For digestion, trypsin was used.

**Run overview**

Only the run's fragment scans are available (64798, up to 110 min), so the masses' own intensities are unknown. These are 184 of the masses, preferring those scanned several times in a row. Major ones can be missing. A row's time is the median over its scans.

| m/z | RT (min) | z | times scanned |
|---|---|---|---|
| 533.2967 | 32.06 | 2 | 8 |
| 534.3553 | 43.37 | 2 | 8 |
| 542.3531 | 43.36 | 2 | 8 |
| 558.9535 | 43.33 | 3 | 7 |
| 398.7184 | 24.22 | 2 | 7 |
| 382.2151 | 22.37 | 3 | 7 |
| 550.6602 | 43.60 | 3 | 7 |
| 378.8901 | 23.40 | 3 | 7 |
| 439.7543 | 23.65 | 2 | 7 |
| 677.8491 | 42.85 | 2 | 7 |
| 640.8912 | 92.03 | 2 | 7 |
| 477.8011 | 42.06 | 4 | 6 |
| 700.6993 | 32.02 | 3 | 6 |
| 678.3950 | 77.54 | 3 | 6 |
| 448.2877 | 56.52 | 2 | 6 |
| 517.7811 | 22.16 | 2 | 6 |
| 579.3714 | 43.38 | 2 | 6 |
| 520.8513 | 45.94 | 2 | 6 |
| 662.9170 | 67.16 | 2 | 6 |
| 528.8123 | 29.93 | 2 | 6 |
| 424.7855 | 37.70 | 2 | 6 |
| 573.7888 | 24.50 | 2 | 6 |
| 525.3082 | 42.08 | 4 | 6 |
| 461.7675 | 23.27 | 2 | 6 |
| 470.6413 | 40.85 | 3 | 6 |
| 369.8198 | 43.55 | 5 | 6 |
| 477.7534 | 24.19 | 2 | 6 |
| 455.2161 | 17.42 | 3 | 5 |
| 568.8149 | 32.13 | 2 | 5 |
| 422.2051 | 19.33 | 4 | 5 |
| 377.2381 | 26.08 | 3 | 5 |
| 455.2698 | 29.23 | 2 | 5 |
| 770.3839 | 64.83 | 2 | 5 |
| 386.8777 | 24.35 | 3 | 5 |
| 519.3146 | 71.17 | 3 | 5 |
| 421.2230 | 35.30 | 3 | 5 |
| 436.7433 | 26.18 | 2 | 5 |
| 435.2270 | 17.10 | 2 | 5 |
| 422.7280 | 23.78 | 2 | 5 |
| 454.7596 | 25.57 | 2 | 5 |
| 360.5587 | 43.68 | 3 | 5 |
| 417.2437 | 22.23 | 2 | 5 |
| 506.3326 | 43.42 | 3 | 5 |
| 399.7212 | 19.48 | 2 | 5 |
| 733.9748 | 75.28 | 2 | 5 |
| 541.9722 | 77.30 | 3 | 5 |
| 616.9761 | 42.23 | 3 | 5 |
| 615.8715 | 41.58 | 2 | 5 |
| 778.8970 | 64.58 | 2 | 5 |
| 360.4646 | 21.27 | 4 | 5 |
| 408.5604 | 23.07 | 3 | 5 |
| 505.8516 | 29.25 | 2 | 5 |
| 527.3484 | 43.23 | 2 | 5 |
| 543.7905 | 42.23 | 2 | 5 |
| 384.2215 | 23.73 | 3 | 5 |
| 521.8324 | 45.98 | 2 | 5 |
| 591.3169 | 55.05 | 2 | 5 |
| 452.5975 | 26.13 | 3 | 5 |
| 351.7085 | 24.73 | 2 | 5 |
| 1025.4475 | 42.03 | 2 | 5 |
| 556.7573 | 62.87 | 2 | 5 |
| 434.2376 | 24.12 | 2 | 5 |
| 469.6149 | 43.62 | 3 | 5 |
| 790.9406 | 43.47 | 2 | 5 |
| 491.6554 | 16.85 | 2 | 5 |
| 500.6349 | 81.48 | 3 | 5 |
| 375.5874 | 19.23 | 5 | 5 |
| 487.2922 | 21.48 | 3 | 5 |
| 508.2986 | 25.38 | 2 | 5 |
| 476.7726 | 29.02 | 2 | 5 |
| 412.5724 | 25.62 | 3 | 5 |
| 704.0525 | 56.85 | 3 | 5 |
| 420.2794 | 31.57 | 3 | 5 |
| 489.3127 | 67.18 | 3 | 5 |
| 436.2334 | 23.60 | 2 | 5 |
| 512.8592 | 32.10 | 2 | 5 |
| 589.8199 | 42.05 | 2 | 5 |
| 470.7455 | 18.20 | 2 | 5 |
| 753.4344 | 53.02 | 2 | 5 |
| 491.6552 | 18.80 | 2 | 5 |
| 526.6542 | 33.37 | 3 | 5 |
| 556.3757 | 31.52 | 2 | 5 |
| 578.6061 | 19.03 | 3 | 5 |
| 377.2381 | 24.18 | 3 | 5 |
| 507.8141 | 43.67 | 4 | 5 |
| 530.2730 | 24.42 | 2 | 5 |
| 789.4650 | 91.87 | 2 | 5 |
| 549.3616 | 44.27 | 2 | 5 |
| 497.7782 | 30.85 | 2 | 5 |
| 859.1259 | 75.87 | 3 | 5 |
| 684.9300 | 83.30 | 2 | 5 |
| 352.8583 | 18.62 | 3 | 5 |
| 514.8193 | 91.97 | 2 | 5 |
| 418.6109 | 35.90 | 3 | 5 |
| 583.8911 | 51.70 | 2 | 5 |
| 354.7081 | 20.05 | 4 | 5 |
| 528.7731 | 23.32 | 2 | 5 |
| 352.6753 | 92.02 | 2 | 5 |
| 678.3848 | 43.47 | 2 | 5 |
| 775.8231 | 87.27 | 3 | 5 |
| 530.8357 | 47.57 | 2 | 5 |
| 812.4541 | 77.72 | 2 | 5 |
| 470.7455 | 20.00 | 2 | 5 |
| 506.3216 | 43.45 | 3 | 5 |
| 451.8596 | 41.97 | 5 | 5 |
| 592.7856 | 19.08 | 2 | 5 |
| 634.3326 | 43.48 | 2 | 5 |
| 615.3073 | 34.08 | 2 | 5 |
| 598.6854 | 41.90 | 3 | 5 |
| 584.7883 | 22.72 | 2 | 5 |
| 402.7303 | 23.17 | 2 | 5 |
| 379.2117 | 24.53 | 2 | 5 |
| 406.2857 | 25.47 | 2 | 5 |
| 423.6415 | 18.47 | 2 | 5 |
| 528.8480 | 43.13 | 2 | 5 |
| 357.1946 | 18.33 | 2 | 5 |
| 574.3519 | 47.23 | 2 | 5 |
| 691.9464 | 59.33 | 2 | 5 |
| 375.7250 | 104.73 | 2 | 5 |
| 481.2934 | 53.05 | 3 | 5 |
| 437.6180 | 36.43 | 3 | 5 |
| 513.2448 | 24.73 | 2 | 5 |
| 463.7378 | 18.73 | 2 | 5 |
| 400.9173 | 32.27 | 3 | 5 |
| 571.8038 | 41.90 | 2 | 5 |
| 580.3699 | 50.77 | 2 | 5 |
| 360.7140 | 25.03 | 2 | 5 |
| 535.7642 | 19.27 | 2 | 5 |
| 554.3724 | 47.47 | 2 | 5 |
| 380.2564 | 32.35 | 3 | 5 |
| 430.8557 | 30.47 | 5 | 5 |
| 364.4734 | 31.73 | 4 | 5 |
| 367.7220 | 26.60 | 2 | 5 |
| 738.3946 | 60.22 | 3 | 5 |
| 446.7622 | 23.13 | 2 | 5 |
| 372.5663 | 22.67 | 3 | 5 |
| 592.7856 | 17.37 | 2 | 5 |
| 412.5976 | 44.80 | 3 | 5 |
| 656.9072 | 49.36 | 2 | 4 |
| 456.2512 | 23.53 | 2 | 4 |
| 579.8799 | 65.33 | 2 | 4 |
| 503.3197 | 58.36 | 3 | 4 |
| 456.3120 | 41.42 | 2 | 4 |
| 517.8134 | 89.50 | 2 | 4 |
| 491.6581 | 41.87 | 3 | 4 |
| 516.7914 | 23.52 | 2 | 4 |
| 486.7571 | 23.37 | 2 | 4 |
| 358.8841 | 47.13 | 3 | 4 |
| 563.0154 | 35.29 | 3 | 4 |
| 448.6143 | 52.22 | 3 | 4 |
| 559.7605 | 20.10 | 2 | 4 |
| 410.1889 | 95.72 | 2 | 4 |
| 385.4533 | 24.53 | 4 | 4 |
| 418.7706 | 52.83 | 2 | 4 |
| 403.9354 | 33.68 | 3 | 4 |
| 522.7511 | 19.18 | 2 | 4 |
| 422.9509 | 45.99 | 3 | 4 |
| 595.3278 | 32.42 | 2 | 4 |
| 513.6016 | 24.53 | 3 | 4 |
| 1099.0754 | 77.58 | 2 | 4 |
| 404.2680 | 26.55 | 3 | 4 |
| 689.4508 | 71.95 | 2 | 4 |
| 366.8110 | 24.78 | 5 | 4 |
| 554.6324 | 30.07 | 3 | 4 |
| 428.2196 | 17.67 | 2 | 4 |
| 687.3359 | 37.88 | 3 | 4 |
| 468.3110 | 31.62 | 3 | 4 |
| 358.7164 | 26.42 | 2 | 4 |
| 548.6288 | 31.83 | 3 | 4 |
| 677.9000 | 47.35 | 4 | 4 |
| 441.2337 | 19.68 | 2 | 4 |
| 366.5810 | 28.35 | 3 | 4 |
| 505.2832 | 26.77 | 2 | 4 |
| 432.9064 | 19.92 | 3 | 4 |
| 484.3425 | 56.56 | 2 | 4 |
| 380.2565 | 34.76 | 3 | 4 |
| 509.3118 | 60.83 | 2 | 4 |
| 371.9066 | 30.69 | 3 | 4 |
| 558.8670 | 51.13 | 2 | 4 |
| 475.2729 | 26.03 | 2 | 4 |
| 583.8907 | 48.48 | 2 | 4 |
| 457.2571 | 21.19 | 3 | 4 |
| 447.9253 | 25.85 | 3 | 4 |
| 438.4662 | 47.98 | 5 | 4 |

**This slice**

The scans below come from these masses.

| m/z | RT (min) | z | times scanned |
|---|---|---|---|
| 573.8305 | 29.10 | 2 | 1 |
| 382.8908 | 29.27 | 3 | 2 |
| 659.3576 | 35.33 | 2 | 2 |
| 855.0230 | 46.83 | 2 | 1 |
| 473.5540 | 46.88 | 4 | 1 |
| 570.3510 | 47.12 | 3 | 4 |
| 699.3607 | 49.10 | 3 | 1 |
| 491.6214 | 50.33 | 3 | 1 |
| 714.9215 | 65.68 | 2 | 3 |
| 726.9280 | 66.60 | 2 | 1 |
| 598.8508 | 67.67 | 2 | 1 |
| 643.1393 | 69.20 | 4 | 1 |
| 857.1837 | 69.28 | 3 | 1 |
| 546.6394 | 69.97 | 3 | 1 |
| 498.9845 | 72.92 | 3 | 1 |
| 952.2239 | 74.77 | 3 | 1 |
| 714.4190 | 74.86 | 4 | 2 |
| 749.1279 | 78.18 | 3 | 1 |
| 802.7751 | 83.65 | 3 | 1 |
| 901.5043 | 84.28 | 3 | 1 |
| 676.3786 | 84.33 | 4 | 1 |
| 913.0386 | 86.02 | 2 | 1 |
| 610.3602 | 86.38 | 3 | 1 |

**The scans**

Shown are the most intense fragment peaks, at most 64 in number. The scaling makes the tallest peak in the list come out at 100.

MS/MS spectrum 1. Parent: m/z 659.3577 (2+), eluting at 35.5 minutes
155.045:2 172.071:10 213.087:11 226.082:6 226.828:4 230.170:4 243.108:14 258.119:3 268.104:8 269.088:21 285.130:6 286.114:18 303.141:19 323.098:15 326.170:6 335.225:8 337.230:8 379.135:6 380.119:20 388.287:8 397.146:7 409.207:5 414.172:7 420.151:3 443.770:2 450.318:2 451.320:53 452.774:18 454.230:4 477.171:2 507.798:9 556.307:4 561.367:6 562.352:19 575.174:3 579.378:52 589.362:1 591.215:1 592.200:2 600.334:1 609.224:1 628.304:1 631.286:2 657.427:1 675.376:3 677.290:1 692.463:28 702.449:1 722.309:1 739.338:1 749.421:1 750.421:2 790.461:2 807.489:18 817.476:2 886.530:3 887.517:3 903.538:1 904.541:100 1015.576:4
Peak assignments:
mz,ion
451.320,y1 +K(tmtpro)
579.378,y2 +Q
692.463,y3 +I
807.489,y4 +D
904.541,y5 +P
452.774,y5²⁺
172.071,b2 +GN
286.114,b3 +N
414.172,b4 +Q
739.338,b7 +PDI
561.367,y2-H2O
562.352,y2-NH3
790.461,y4-NH3
886.530,y5-H2O
887.517,y5-NH3
443.770,y5-H2O²⁺
1015.576,y6-NH3
507.798,y6-H2O²⁺
155.045,b2-NH3
268.104,b3-H2O
269.088,b3-NH3
397.146,b4-NH3
609.224,b6-NH3
722.309,b7-NH3
258.119,a3
213.087,int. PD
243.108,int. NQ
326.170,int. PDI
454.230,int. QPDI
Leading candidate: GNNQPDIQK(tmtpro), almost certain, 99%

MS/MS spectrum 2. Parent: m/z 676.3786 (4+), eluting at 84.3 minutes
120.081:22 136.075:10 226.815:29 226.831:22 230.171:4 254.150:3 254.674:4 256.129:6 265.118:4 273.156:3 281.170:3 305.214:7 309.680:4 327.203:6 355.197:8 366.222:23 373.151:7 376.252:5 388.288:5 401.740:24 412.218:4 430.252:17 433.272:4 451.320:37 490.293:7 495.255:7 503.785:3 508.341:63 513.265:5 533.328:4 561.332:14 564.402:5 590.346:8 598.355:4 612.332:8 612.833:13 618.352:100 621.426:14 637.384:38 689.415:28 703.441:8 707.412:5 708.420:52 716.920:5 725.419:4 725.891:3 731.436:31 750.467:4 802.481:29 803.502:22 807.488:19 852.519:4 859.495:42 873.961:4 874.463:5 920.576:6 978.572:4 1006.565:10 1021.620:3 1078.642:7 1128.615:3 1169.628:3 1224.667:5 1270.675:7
Peak assignments:
mz,ion
451.320,y1 +K(tmtpro)
508.341,y2 +G
254.674,y2²⁺
637.384,y3 +E
708.420,y4 +A
807.488,y5 +V
920.576,y6 +L
1021.620,y7 +T
1078.642,y8 +G
716.920,y12²⁺
376.252,b1 +(tmtpro)-A
433.272,b2 +G
490.293,b3 +G
561.332,b4 +A
618.352,b5 +G
731.436,b6 +I
802.481,b7 +A
859.495,b8 +G
1006.565,b9 +F
1169.628,b10 +Y
1270.675,b11 +T
703.441,a6
978.572,a9
256.129,int. PTG
265.118,int. YT
355.197,int. PTGV
412.218,int. PTGVG
513.265,int. PTGVGT
120.081,immonium F
136.075,immonium Y
305.214,tag ion
Leading candidate: (tmtpro)-AGGAGIAGFYTPTGVGTLVAEGK(tmtpro), almost certain, 99%

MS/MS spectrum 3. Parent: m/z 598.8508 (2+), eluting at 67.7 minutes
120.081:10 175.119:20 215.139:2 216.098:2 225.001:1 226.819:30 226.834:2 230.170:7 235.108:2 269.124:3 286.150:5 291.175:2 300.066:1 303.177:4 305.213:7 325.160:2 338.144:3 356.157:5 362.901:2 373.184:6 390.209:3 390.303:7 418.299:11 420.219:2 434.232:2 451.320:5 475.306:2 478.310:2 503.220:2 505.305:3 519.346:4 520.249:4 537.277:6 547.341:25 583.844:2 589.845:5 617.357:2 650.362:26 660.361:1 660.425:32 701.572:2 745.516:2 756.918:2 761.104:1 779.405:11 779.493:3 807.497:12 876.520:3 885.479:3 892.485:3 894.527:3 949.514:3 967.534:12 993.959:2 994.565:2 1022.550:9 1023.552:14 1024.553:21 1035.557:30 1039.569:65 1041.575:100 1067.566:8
Peak assignments:
mz,ion
175.119,y1 +R
303.177,y2 +Q
390.209,y3 +S
537.277,y4 +F
650.362,y5 +I
779.405,y6 +E
418.299,b1 +(tmtpro)-I
547.341,b2 +E
660.425,b3 +I
807.497,b4 +F
894.527,b5 +S
286.150,y2-NH3
373.184,y3-NH3
520.249,y4-NH3
876.520,b5-H2O
390.303,a1
519.346,a2
779.493,a4
589.845,p-H2O²⁺
120.081,immonium F
305.213,tag ion
Leading candidate: (tmtpro)-IEIFSQR, almost certain, 99%

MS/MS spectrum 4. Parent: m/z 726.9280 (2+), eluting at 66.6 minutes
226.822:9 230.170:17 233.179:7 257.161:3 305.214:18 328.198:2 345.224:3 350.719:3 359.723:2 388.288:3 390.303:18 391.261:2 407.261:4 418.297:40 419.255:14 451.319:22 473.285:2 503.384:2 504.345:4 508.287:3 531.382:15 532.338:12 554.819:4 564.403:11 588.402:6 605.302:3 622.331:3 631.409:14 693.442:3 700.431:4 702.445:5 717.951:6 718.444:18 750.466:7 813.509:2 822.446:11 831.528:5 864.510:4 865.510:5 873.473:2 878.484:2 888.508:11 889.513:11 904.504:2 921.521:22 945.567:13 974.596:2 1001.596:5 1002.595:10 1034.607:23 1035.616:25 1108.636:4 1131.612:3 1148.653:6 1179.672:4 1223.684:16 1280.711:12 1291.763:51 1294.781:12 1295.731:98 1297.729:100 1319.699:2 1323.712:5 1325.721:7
Peak assignments:
mz,ion
345.224,y3 +AVR
508.287,y4 +Y
622.331,y5 +N
822.446,y7 +SL
921.521,y8 +V
1034.607,y9 +I
419.255,b1 +(tmtpro)-N
532.338,b2 +I
631.409,b3 +V
718.444,b4 +S
831.528,b5 +L
945.567,b6 +N
1108.636,b7 +Y
1179.672,b8 +A
257.161,y2-NH3
328.198,y3-NH3
605.302,y5-NH3
700.431,b4-H2O
813.509,b5-H2O
391.261,a1
504.345,a2
305.214,tag ion
1035.616,y9 iso1
Leading candidate: (tmtpro)-NIVSLNYAVR, almost certain, 99%
Further peaks fit a co-eluting peptide: (tmtpro)-ILGNGELK(tmtpro) (2+), giving y1 451.319, b2 531.382, y2 564.403, b3 588.402, y3 693.442, b4 702.445, y4 750.466, y5 864.510, b6 888.508, b7 1001.596

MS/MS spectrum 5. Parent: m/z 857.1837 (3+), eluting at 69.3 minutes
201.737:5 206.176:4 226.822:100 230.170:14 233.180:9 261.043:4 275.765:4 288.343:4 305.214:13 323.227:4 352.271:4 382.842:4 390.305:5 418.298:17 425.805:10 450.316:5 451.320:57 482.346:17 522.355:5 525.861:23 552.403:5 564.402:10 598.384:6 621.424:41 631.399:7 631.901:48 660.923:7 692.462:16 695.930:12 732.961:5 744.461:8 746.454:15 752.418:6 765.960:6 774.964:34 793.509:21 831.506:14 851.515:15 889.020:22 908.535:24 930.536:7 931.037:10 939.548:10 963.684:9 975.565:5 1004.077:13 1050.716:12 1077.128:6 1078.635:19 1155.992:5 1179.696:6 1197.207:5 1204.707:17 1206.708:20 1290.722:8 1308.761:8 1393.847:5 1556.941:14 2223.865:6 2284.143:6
Peak assignments:
mz,ion
451.320,y1 +K(tmtpro)
564.402,y2 +I
621.424,y3 +G
692.462,y4 +A
793.509,y5 +T
908.535,y6 +D
1078.635,y8 +GI
1179.696,y9 +T
418.298,b1 +(tmtpro)-I
425.805,b2²⁺ +K(tmtpro)
963.684,b3 +I
482.346,b3²⁺
1050.716,b4 +S
525.861,b4²⁺
631.901,b6²⁺ +PD
695.930,b7²⁺ +Q
746.454,b8²⁺ +T
774.964,b9²⁺ +G
831.506,b10²⁺ +I
889.020,b11²⁺ +D
939.548,b12²⁺ +T
1290.722,y10-NH3
765.960,b9-H2O²⁺
930.536,b12-H2O²⁺
931.037,b12-NH3²⁺
390.305,a1
851.515,p-NH3³⁺
305.214,tag ion
Leading candidate: (tmtpro)-IK(tmtpro)ISPDQTGIDTAGIK(tmtpro), almost certain, 99%

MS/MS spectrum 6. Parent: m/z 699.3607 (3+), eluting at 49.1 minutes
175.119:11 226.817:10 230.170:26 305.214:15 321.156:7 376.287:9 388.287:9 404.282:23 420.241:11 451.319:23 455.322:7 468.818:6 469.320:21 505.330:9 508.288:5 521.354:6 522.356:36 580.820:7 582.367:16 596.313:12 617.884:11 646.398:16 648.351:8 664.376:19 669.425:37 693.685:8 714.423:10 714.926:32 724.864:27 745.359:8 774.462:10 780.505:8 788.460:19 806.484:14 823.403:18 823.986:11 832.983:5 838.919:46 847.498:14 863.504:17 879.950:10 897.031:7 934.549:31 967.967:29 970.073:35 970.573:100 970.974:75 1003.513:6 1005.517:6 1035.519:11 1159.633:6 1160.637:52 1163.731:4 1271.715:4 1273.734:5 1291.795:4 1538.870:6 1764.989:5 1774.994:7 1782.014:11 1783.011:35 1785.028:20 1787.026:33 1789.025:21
Peak assignments:
mz,ion
175.119,y1 +R
508.288,y4 +GLY
664.376,y6 +GV
1035.519,y10
596.313,y11²⁺ +R
724.864,y14²⁺ +GAE
838.919,y16²⁺ +VE
420.241,b1 +(tmtpro)-D
648.351,b3 +VE
745.359,b12²⁺
823.403,b14²⁺ +VG
879.950,b15²⁺ +L
321.156,y2-NH3
693.685,p-NH3³⁺
305.214,tag ion
Leading candidate: (tmtpro)-DVEGAERNGAEGVGLYR, almost certain, 99%
Further peaks fit a co-eluting peptide: (tmtpro)-VTK(tmtpro)PEAGHFAK(tmtpro) (3+), giving y1 451.319, b2 505.330, y2 522.356, y3 669.425, y4 806.484, y5 863.504, y8 1160.637, b5 1163.731

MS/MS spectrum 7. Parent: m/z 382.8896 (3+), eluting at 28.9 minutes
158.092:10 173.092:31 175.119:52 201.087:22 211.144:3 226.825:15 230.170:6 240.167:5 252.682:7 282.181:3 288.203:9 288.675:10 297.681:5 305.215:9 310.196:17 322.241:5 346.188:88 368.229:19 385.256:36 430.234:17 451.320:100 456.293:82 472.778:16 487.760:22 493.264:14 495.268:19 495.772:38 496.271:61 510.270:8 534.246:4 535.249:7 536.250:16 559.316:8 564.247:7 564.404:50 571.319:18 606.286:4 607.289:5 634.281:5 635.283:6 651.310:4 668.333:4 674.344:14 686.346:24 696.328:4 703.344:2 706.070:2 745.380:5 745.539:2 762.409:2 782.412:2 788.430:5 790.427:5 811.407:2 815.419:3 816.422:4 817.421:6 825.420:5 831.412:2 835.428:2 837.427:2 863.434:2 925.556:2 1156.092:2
Peak assignments:
mz,ion
175.119,y1 +R
288.203,y2 +L
385.256,y3 +P
456.293,y4 +A
571.319,y5 +D
686.346,y6 +D
288.675,b2²⁺ +(tmtpro)-RD
346.188,b3²⁺ +D
762.409,b4 +A
430.234,b5²⁺ +P
158.092,y1-NH3
368.229,y3-NH3
668.333,y6-H2O
559.316,b2-NH3
674.344,b3-NH3
745.380,b4-NH3
211.144,int. PL
282.181,int. APL
305.215,tag ion
Leading candidate: (tmtpro)-RDDAPLR, almost certain, 99%

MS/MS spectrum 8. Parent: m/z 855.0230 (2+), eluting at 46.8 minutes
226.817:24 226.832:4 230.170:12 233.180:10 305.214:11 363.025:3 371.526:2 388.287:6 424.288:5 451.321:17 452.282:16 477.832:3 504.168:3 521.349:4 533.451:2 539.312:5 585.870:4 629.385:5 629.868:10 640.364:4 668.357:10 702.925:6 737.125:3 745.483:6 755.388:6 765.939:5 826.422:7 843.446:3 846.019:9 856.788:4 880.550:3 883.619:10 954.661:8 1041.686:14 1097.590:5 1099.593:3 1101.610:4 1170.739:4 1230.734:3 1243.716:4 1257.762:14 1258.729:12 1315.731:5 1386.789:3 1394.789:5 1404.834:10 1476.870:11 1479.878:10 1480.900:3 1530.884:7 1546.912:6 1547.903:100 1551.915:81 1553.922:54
Peak assignments:
mz,ion
451.321,y1 +K(tmtpro)
883.619,y2 +K(tmtpro)
954.661,y3 +A
1041.686,y4 +S
521.349,y4²⁺
1170.739,y5 +E
585.870,y5²⁺
1257.762,y6 +S
629.385,y6²⁺
452.282,b1 +(tmtpro)-F
539.312,b2 +S
668.357,b3 +E
755.388,b4 +S
826.422,b5 +A
1258.729,b6 +K(tmtpro)
629.868,b6²⁺
424.288,a1
640.364,a3
1230.734,a6
846.019,p-H2O²⁺
305.214,tag ion
Leading candidate: (tmtpro)-FSESAK(tmtpro)K(tmtpro), almost certain, 99%

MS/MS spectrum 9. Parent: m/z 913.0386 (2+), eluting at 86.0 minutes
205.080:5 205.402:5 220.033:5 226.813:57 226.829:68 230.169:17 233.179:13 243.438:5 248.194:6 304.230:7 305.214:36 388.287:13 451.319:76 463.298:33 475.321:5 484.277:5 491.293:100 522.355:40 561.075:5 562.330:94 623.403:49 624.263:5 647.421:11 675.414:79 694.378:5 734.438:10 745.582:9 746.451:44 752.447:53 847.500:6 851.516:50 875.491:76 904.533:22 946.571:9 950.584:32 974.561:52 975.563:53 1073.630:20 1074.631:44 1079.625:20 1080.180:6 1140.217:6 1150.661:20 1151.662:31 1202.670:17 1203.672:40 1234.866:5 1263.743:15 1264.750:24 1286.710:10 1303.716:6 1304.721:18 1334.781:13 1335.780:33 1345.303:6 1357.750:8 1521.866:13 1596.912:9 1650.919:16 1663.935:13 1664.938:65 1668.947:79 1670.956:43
Peak assignments:
mz,ion
451.319,y1 +K(tmtpro)
522.355,y2 +A
623.403,y3 +T
752.447,y4 +E
851.516,y5 +V
950.584,y6 +V
1079.625,y7 +E
1150.661,y8 +A
1263.743,y9 +L
1334.781,y10 +A
491.293,b1 +(tmtpro)-W
562.330,b2 +A
675.414,b3 +L
746.451,b4 +A
875.491,b5 +E
974.561,b6 +V
1073.630,b7 +V
1202.670,b8 +E
1303.716,b9 +T
734.438,y4-H2O
463.298,a1
647.421,a3
847.500,a5
946.571,a6
305.214,tag ion
975.563,b6 iso1
Leading candidate: (tmtpro)-WALAEVVETAK(tmtpro), almost certain, 99%

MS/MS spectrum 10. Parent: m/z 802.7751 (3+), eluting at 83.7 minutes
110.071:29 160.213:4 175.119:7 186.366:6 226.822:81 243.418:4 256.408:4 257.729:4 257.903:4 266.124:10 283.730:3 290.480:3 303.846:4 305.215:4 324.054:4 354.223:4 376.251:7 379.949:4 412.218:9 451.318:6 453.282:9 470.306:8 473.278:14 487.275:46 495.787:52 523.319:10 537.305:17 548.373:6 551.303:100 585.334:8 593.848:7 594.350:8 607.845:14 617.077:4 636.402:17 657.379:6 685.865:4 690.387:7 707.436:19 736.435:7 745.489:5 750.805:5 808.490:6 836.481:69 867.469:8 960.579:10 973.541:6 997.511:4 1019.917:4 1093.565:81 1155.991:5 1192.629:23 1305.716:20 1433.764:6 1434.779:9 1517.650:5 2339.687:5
Peak assignments:
mz,ion
175.119,y1 +R
470.306,y4 +PVV
867.469,y7 +SFY
1093.565,y9 +PE
1192.629,y10 +V
1305.716,y11 +I
1433.764,y12 +Q
376.251,b1 +(tmtpro)-A
523.319,b2 +F
636.402,b3 +L
707.436,b4 +A
836.481,b5 +E
973.541,b6 +H
487.275,b6²⁺
551.303,b7²⁺ +Q
607.845,b8²⁺ +I
657.379,b9²⁺ +V
453.282,y4-NH3
808.490,a5
266.124,int. HQ
110.071,immonium H
305.215,tag ion
1434.779,y12 iso1
Leading candidate: (tmtpro)-AFLAEHQIVPESFYPVVR, almost certain, 99%

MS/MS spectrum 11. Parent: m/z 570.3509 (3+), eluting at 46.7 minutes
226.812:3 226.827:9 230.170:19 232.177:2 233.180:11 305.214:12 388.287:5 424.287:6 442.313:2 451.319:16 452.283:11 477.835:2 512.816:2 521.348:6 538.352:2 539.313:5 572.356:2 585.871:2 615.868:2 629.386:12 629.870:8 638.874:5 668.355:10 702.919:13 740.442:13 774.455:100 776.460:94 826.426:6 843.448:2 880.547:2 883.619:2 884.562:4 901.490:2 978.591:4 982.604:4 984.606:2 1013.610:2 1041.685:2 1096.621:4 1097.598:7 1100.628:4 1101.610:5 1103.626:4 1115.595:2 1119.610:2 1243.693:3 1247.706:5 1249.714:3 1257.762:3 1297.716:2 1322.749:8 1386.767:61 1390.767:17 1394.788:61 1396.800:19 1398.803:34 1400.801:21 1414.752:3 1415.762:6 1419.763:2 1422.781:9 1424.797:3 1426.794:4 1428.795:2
Same neutral mass as scan 8, at another charge and at about the same time. Recurring here: scan 8's b6²⁺, y1, y2, y4, y4²⁺, y5²⁺, y6 and y6²⁺.
Peak assignments:
mz,ion
451.319,y1 +K(tmtpro)
883.619,y2 +K(tmtpro)
442.313,y2²⁺
477.835,y3²⁺ +A
1041.685,y4 +S
521.348,y4²⁺
585.871,y5²⁺ +E
1257.762,y6 +S
629.386,y6²⁺
452.283,b1 +(tmtpro)-F
539.313,b2 +S
668.355,b3 +E
826.426,b5 +SA
629.870,b6²⁺ +K(tmtpro)
424.287,a1
305.214,tag ion
Leading candidate: (tmtpro)-FSESAK(tmtpro)K(tmtpro), highly likely, 90%

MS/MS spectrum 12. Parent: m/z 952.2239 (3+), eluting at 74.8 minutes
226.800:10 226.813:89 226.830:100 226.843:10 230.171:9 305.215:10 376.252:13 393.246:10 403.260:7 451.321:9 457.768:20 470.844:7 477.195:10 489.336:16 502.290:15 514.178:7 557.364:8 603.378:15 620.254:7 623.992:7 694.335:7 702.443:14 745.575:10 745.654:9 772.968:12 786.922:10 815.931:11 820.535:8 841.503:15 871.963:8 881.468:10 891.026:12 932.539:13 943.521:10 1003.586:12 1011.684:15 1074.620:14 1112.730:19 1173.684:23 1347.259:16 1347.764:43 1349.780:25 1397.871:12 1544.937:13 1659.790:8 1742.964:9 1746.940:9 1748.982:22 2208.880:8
Peak assignments:
mz,ion
451.321,y1 +K(tmtpro)
1011.684,y4 +AGK(tmtpro)
1112.730,y5 +T
1397.871,y8 +DGI
1544.937,y9 +F
772.968,y9²⁺
841.503,y10²⁺ +H
891.026,y11²⁺ +V
376.252,b1 +(tmtpro)-A
489.336,b2 +L
603.378,b3 +N
702.443,b4 +V
932.539,b6 +TE
1003.586,b7 +A
1074.620,b8 +A
1173.684,b9 +V
786.922,b12²⁺ +HFD
1742.964,b14 +GI
871.963,b14²⁺
305.215,tag ion
Leading candidate: (tmtpro)-ALNVTEAAVHFDGITAGK(tmtpro)K(tmtpro), almost certain, 99%

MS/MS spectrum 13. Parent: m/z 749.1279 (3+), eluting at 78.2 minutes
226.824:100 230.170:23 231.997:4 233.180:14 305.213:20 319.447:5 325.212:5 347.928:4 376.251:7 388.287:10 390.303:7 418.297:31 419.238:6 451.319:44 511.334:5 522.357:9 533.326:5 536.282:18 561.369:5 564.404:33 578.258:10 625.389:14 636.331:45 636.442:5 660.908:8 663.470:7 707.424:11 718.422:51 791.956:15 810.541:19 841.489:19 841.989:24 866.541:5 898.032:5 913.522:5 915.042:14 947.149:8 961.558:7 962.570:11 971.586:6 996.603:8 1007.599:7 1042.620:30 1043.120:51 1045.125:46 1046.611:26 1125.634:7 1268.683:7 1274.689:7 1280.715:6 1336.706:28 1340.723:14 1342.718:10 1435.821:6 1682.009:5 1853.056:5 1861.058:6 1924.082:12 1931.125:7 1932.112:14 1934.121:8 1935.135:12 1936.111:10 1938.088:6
Peak assignments:
mz,ion
451.319,y1 +K(tmtpro)
564.404,y2 +L
663.470,y3 +V
810.541,y4 +F
996.603,y6 +AD
1125.634,y7 +E
418.297,b1 +(tmtpro)-L
511.334,b4²⁺ +GNK(tmtpro)
625.389,b6²⁺ +VE
660.908,b7²⁺ +A
718.422,b8²⁺ +D
791.956,b9²⁺ +F
841.489,b10²⁺ +V
898.032,b11²⁺ +L
390.303,a1
561.369,a3
305.213,tag ion
841.989,b10²⁺ iso1
Leading candidate: (tmtpro)-LGNK(tmtpro)VEADFVLK(tmtpro), almost certain, 99%

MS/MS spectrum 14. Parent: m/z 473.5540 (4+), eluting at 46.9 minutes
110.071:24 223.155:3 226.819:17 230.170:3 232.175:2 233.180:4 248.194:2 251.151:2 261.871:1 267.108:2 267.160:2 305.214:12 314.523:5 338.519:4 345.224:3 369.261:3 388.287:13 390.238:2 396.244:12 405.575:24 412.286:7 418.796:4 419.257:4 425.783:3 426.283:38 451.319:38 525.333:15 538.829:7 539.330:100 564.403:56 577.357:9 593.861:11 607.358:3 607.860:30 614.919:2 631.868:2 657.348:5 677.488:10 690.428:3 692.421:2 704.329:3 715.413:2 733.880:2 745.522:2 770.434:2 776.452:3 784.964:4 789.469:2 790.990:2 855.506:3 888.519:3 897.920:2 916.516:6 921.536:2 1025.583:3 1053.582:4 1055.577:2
Peak assignments:
mz,ion
451.319,y1 +K(tmtpro)
564.403,y2 +L
677.488,y3 +I
419.257,b1 +(tmtpro)-N
426.283,b2²⁺ +K(tmtpro)
539.330,b4²⁺ +PE
607.860,b5²⁺ +H
405.575,b5³⁺
223.155,int. HI-CO
251.151,int. HI
267.108,int. EH
110.071,immonium H
305.214,tag ion
Leading candidate: (tmtpro)-NK(tmtpro)PEHILK(tmtpro), highly likely, 90%

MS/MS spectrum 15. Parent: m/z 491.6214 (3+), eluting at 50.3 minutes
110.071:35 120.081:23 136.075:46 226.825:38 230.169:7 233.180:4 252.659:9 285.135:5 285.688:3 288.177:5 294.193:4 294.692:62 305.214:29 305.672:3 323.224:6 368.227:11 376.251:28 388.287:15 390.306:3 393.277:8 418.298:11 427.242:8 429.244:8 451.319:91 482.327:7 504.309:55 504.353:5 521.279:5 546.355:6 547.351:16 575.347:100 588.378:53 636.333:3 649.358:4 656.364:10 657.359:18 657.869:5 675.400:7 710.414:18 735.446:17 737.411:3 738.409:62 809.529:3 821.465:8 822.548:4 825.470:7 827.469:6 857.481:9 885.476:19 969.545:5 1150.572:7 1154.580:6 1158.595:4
Peak assignments:
mz,ion
451.319,y1 +K(tmtpro)
588.378,y2 +H
294.692,y2²⁺
735.446,y3 +F
368.227,y3²⁺
969.545,y5 +AY
376.251,b1 +(tmtpro)-A
504.309,b2 +Q
575.347,b3 +A
738.409,b4 +Y
885.476,b5 +F
547.351,a3
710.414,a4
857.481,a5
285.135,int. FH
110.071,immonium H
120.081,immonium F
136.075,immonium Y
305.214,tag ion
Leading candidate: (tmtpro)-AQAYFHK(tmtpro), almost certain, 99%

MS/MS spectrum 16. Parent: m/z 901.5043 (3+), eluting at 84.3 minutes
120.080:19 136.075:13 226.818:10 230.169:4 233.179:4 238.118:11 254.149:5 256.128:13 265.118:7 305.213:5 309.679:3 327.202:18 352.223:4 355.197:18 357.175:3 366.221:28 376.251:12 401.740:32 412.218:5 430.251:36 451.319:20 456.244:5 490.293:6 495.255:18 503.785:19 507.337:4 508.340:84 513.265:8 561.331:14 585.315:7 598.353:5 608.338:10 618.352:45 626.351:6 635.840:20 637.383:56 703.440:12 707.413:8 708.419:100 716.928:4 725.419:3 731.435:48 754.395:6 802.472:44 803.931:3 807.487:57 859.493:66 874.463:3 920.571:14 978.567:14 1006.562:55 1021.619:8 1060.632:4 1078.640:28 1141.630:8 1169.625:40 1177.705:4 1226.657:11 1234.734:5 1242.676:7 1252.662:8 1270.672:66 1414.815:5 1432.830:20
The same neutral mass as scan 2, in a different charge state and at about the same time. Recurring here: scan 2's y1, y2, y3, y4, y5, y6, y7 and y8.
Peak assignments:
mz,ion
451.319,y1 +K(tmtpro)
508.340,y2 +G
637.383,y3 +E
708.419,y4 +A
807.487,y5 +V
920.571,y6 +L
1021.619,y7 +T
1078.640,y8 +G
1177.705,y9 +V
1234.734,y10 +G
1432.830,y12 +PT
376.251,b1 +(tmtpro)-A
490.293,b3 +GG
561.331,b4 +A
618.352,b5 +G
731.435,b6 +I
802.472,b7 +A
859.493,b8 +G
1006.562,b9 +F
1169.625,b10 +Y
1270.672,b11 +T
1060.632,y8-H2O
1414.815,y12-H2O
1252.662,b11-H2O
703.440,a6
978.567,a9
1141.630,a10
1242.676,a11
238.118,int. PTG-H2O
256.128,int. PTG
265.118,int. YT
355.197,int. PTGV
357.175,int. TPTG
412.218,int. PTGVG
513.265,int. PTGVGT
120.080,immonium F
136.075,immonium Y
305.213,tag ion
Leading candidate: (tmtpro)-AGGAGIAGFYTPTGVGTLVAEGK(tmtpro), almost certain, 99%

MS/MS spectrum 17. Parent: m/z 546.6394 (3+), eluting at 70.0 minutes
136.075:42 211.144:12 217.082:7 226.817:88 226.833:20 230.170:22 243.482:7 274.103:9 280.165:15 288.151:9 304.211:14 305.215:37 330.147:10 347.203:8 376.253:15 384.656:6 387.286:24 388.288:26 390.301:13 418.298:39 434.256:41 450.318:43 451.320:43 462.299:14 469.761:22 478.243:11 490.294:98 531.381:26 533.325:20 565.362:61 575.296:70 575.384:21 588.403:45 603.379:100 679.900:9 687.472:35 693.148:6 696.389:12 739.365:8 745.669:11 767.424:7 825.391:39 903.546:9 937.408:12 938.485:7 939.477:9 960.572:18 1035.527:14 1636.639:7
Peak assignments:
mz,ion
347.203,y3 +TAR
478.243,y4 +M
575.296,y5 +P
288.151,y5²⁺
825.391,y7 +SY
1035.527,y9 +PL
376.253,b1 +(tmtpro)-A
490.294,b2 +N
603.379,b3 +L
462.299,a2
575.384,a3
330.147,int. PMT
136.075,immonium Y
305.215,tag ion
Leading candidate: (tmtpro)-ANLPLSYPMTAR, almost certain, 99%

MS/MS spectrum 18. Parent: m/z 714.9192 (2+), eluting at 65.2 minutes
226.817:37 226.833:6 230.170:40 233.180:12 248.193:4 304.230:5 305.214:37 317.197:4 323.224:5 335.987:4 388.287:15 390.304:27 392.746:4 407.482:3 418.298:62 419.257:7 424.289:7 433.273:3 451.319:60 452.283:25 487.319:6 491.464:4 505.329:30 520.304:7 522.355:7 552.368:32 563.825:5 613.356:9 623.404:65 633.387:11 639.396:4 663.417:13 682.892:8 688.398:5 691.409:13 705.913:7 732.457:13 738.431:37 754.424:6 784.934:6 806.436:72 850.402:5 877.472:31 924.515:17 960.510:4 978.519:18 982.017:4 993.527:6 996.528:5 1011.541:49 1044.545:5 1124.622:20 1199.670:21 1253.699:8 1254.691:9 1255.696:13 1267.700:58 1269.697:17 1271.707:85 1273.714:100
Peak assignments:
mz,ion
451.319,y1 +K(tmtpro)
552.368,y2 +T
623.404,y3 +A
738.431,y4 +D
924.515,y5 +W
1011.541,y6 +S
418.298,b1 +(tmtpro)-L
505.329,b2 +S
691.409,b3 +W
806.436,b4 +D
877.472,b5 +A
978.519,b6 +T
993.527,y6-H2O
487.319,b2-H2O
960.510,b6-H2O
390.304,a1
663.417,a3
705.913,p-H2O²⁺
305.214,tag ion
Leading candidate: (tmtpro)-LSWDATK(tmtpro), almost certain, 99%

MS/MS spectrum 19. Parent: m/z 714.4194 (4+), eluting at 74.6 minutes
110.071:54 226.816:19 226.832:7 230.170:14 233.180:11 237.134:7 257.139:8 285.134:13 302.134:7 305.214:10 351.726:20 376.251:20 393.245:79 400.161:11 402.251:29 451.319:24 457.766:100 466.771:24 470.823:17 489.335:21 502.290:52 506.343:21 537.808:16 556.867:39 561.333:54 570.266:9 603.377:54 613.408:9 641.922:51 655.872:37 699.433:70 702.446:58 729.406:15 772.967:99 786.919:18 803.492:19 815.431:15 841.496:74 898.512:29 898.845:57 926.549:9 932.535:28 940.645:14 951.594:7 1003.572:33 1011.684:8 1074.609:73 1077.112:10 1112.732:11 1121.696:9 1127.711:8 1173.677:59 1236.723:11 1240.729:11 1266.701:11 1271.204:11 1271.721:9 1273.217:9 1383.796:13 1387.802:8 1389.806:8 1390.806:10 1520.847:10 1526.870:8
Same neutral mass as scan 12, in a different charge state and at about the same time. Shared peaks include scan 12's b8, b9, b12²⁺, y1, y4, y5, y9²⁺ and y10²⁺.
Peak assignments:
mz,ion
451.319,y1 +K(tmtpro)
940.645,y3 +GK(tmtpro)
470.823,y3²⁺
1011.684,y4 +A
506.343,y4²⁺
1112.732,y5 +T
556.867,y5²⁺
613.408,y6²⁺ +I
641.922,y7²⁺ +G
699.433,y8²⁺ +D
772.967,y9²⁺ +F
841.496,y10²⁺ +H
561.333,y10³⁺
926.549,y12²⁺ +AV
1077.112,y15²⁺ +TEA
376.251,b1 +(tmtpro)-A
489.335,b2 +L
603.377,b3 +N
702.446,b4 +V
803.492,b5 +T
932.535,b6 +E
1003.572,b7 +A
1074.609,b8 +A
1173.677,b9 +V
655.872,b10²⁺ +H
729.406,b11²⁺ +F
786.919,b12²⁺ +D
815.431,b13²⁺ +G
237.134,int. VH
257.139,int. HF-CO
285.134,int. HF
302.134,int. TEA
400.161,int. HFD
110.071,immonium H
305.214,tag ion
Leading candidate: (tmtpro)-ALNVTEAAVHFDGITAGK(tmtpro)K(tmtpro), almost certain, 99%

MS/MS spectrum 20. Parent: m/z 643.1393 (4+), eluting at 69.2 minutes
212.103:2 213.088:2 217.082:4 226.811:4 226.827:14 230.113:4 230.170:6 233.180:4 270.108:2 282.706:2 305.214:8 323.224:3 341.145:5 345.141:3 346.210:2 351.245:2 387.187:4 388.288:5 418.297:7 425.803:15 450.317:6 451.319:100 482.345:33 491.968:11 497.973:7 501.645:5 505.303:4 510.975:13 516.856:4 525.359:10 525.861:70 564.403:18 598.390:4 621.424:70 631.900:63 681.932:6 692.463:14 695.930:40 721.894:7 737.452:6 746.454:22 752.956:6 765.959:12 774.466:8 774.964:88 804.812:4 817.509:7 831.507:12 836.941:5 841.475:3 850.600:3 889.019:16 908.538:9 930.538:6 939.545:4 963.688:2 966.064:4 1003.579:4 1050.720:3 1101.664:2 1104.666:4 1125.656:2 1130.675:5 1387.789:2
The same neutral mass as scan 5, in a different charge state and at about the same time. The peaks in common include scan 5's b10²⁺, b11²⁺, b12²⁺, y1, y2, y3, y4 and y6.
Peak assignments:
mz,ion
451.319,y1 +K(tmtpro)
564.403,y2 +I
282.706,y2²⁺
621.424,y3 +G
692.463,y4 +A
908.538,y6 +DT
418.297,b1 +(tmtpro)-I
850.600,b2 +K(tmtpro)
425.803,b2²⁺
963.688,b3 +I
482.345,b3²⁺
1050.720,b4 +S
525.861,b4²⁺
631.900,b6²⁺ +PD
695.930,b7²⁺ +Q
746.454,b8²⁺ +T
774.964,b9²⁺ +G
831.507,b10²⁺ +I
889.019,b11²⁺ +D
939.545,b12²⁺ +T
1003.579,b14²⁺ +AG
516.856,b4-H2O²⁺
737.452,b8-H2O²⁺
765.959,b9-H2O²⁺
930.538,b12-H2O²⁺
966.064,b13-H2O²⁺
212.103,int. QT-H2O
213.088,int. PD
217.082,int. DT
230.113,int. QT
341.145,int. PDQ
345.141,int. DQT
387.187,int. TGID
305.214,tag ion
Leading candidate: (tmtpro)-IK(tmtpro)ISPDQTGIDTAGIK(tmtpro), almost certain, 99%

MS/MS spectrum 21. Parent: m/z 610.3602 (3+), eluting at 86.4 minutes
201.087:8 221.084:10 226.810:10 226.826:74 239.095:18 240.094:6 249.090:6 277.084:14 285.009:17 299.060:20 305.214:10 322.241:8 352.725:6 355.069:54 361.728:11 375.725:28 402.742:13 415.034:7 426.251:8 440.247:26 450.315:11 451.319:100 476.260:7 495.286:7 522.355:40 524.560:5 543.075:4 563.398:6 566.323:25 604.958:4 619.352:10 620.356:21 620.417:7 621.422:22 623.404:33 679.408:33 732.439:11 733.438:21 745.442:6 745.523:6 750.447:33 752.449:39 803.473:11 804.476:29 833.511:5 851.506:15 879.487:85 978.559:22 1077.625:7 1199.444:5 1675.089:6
Compared with scan 9, this peptide measures about 4.00 Da heavier. Shared peaks include scan 9's y1, y2, y3, y4 and y5. Shifted by that mass: that scan's b1 to 495.286, b2 to 566.323, b3 to 679.408, b4 to 750.447, b5 to 879.487.
Peak assignments:
mz,ion
451.319,y1 +K(tmtpro)
522.355,y2 +A
623.404,y3 +T
752.449,y4 +E
851.506,y5 +V
495.286,b1 +(tmtpro)-W(kyn)
566.323,b2 +A
679.408,b3 +L
750.447,b4 +A
879.487,b5 +E
978.559,b6 +V
1077.625,b7 +V
833.511,y5-H2O
732.439,b4-H2O
201.087,int. AE
305.214,tag ion
Leading candidate: (tmtpro)-W(kyn)ALAEVVETAK(tmtpro), highly likely, 90%

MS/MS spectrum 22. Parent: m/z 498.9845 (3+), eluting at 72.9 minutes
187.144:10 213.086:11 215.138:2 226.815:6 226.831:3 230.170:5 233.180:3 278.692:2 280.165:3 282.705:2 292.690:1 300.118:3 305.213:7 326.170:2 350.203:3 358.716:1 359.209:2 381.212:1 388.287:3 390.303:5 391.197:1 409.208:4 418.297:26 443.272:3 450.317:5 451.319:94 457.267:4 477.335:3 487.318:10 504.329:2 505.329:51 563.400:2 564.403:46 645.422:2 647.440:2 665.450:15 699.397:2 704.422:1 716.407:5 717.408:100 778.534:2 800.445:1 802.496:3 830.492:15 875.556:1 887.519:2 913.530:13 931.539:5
Peak assignments:
mz,ion
451.319,y1 +K(tmtpro)
564.403,y2 +L
282.705,y2²⁺
665.450,y3 +T
778.534,y4 +L
418.297,b1 +(tmtpro)-L
505.329,b2 +S
717.408,b4 +PD
830.492,b5 +L
931.539,b6 +T
647.440,y3-H2O
875.556,y5-H2O
487.318,b2-H2O
699.397,b4-H2O
913.530,b6-H2O
390.303,a1
477.335,a2
802.496,a5
187.144,int. LT-CO
213.086,int. PD
215.138,int. LT
300.118,int. SPD
326.170,int. PDL
305.213,tag ion
Leading candidate: (tmtpro)-LSPDLTLK(tmtpro), almost certain, 99%

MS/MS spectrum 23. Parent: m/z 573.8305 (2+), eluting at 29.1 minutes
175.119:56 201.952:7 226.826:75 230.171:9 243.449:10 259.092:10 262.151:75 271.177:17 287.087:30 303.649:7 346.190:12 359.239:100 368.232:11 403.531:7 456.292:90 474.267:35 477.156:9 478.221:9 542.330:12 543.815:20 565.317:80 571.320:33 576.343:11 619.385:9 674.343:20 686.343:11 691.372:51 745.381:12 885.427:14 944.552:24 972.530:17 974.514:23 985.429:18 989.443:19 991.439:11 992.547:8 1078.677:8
The same neutral mass as scan 7, in a different charge state and at about the same time. Shared peaks include scan 7's y1, y4, y5 and y6.
Peak assignments:
mz,ion
175.119,y1 +R
456.292,y4 +APL
571.320,y5 +D
686.343,y6 +D
576.343,b2 +(tmtpro)-RD
691.372,b3 +D
972.530,b6 +APL
271.177,y2-NH3
368.232,y3-NH3
674.343,b3-NH3
745.381,b4-NH3
944.552,a6
565.317,p-NH3²⁺
Leading candidate: (tmtpro)-RDDAPLR, highly likely, 90%

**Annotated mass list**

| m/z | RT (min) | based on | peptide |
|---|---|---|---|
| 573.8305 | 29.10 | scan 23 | (tmtpro)-RDDAPLR |
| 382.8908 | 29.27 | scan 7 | (tmtpro)-RDDAPLR |
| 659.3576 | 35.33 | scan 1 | GNNQPDIQK(tmtpro) |
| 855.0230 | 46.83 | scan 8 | (tmtpro)-FSESAK(tmtpro)K(tmtpro) |
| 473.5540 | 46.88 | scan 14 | (tmtpro)-NK(tmtpro)PEHILK(tmtpro) |
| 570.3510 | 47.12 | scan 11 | (tmtpro)-FSESAK(tmtpro)K(tmtpro) |
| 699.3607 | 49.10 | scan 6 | (tmtpro)-DVEGAERNGAEGVGLYR |
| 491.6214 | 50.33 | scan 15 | (tmtpro)-AQAYFHK(tmtpro) |
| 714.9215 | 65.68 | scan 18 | (tmtpro)-LSWDATK(tmtpro) |
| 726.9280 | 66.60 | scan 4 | (tmtpro)-NIVSLNYAVR |
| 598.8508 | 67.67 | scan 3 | (tmtpro)-IEIFSQR |
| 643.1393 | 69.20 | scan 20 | (tmtpro)-IK(tmtpro)ISPDQTGIDTAGIK(tmtpro) |
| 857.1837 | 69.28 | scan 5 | (tmtpro)-IK(tmtpro)ISPDQTGIDTAGIK(tmtpro) |
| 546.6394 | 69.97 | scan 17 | (tmtpro)-ANLPLSYPMTAR |
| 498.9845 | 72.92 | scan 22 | (tmtpro)-LSPDLTLK(tmtpro) |
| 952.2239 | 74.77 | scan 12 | (tmtpro)-ALNVTEAAVHFDGITAGK(tmtpro)K(tmtpro) |
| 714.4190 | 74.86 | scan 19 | (tmtpro)-ALNVTEAAVHFDGITAGK(tmtpro)K(tmtpro) |
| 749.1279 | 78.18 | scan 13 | (tmtpro)-LGNK(tmtpro)VEADFVLK(tmtpro) |
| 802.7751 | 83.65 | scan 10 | (tmtpro)-AFLAEHQIVPESFYPVVR |
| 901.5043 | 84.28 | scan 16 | (tmtpro)-AGGAGIAGFYTPTGVGTLVAEGK(tmtpro) |
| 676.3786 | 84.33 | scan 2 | (tmtpro)-AGGAGIAGFYTPTGVGTLVAEGK(tmtpro) |
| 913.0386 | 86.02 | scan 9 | (tmtpro)-WALAEVVETAK(tmtpro) |
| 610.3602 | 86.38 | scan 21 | (tmtpro)-W(kyn)ALAEVVETAK(tmtpro) |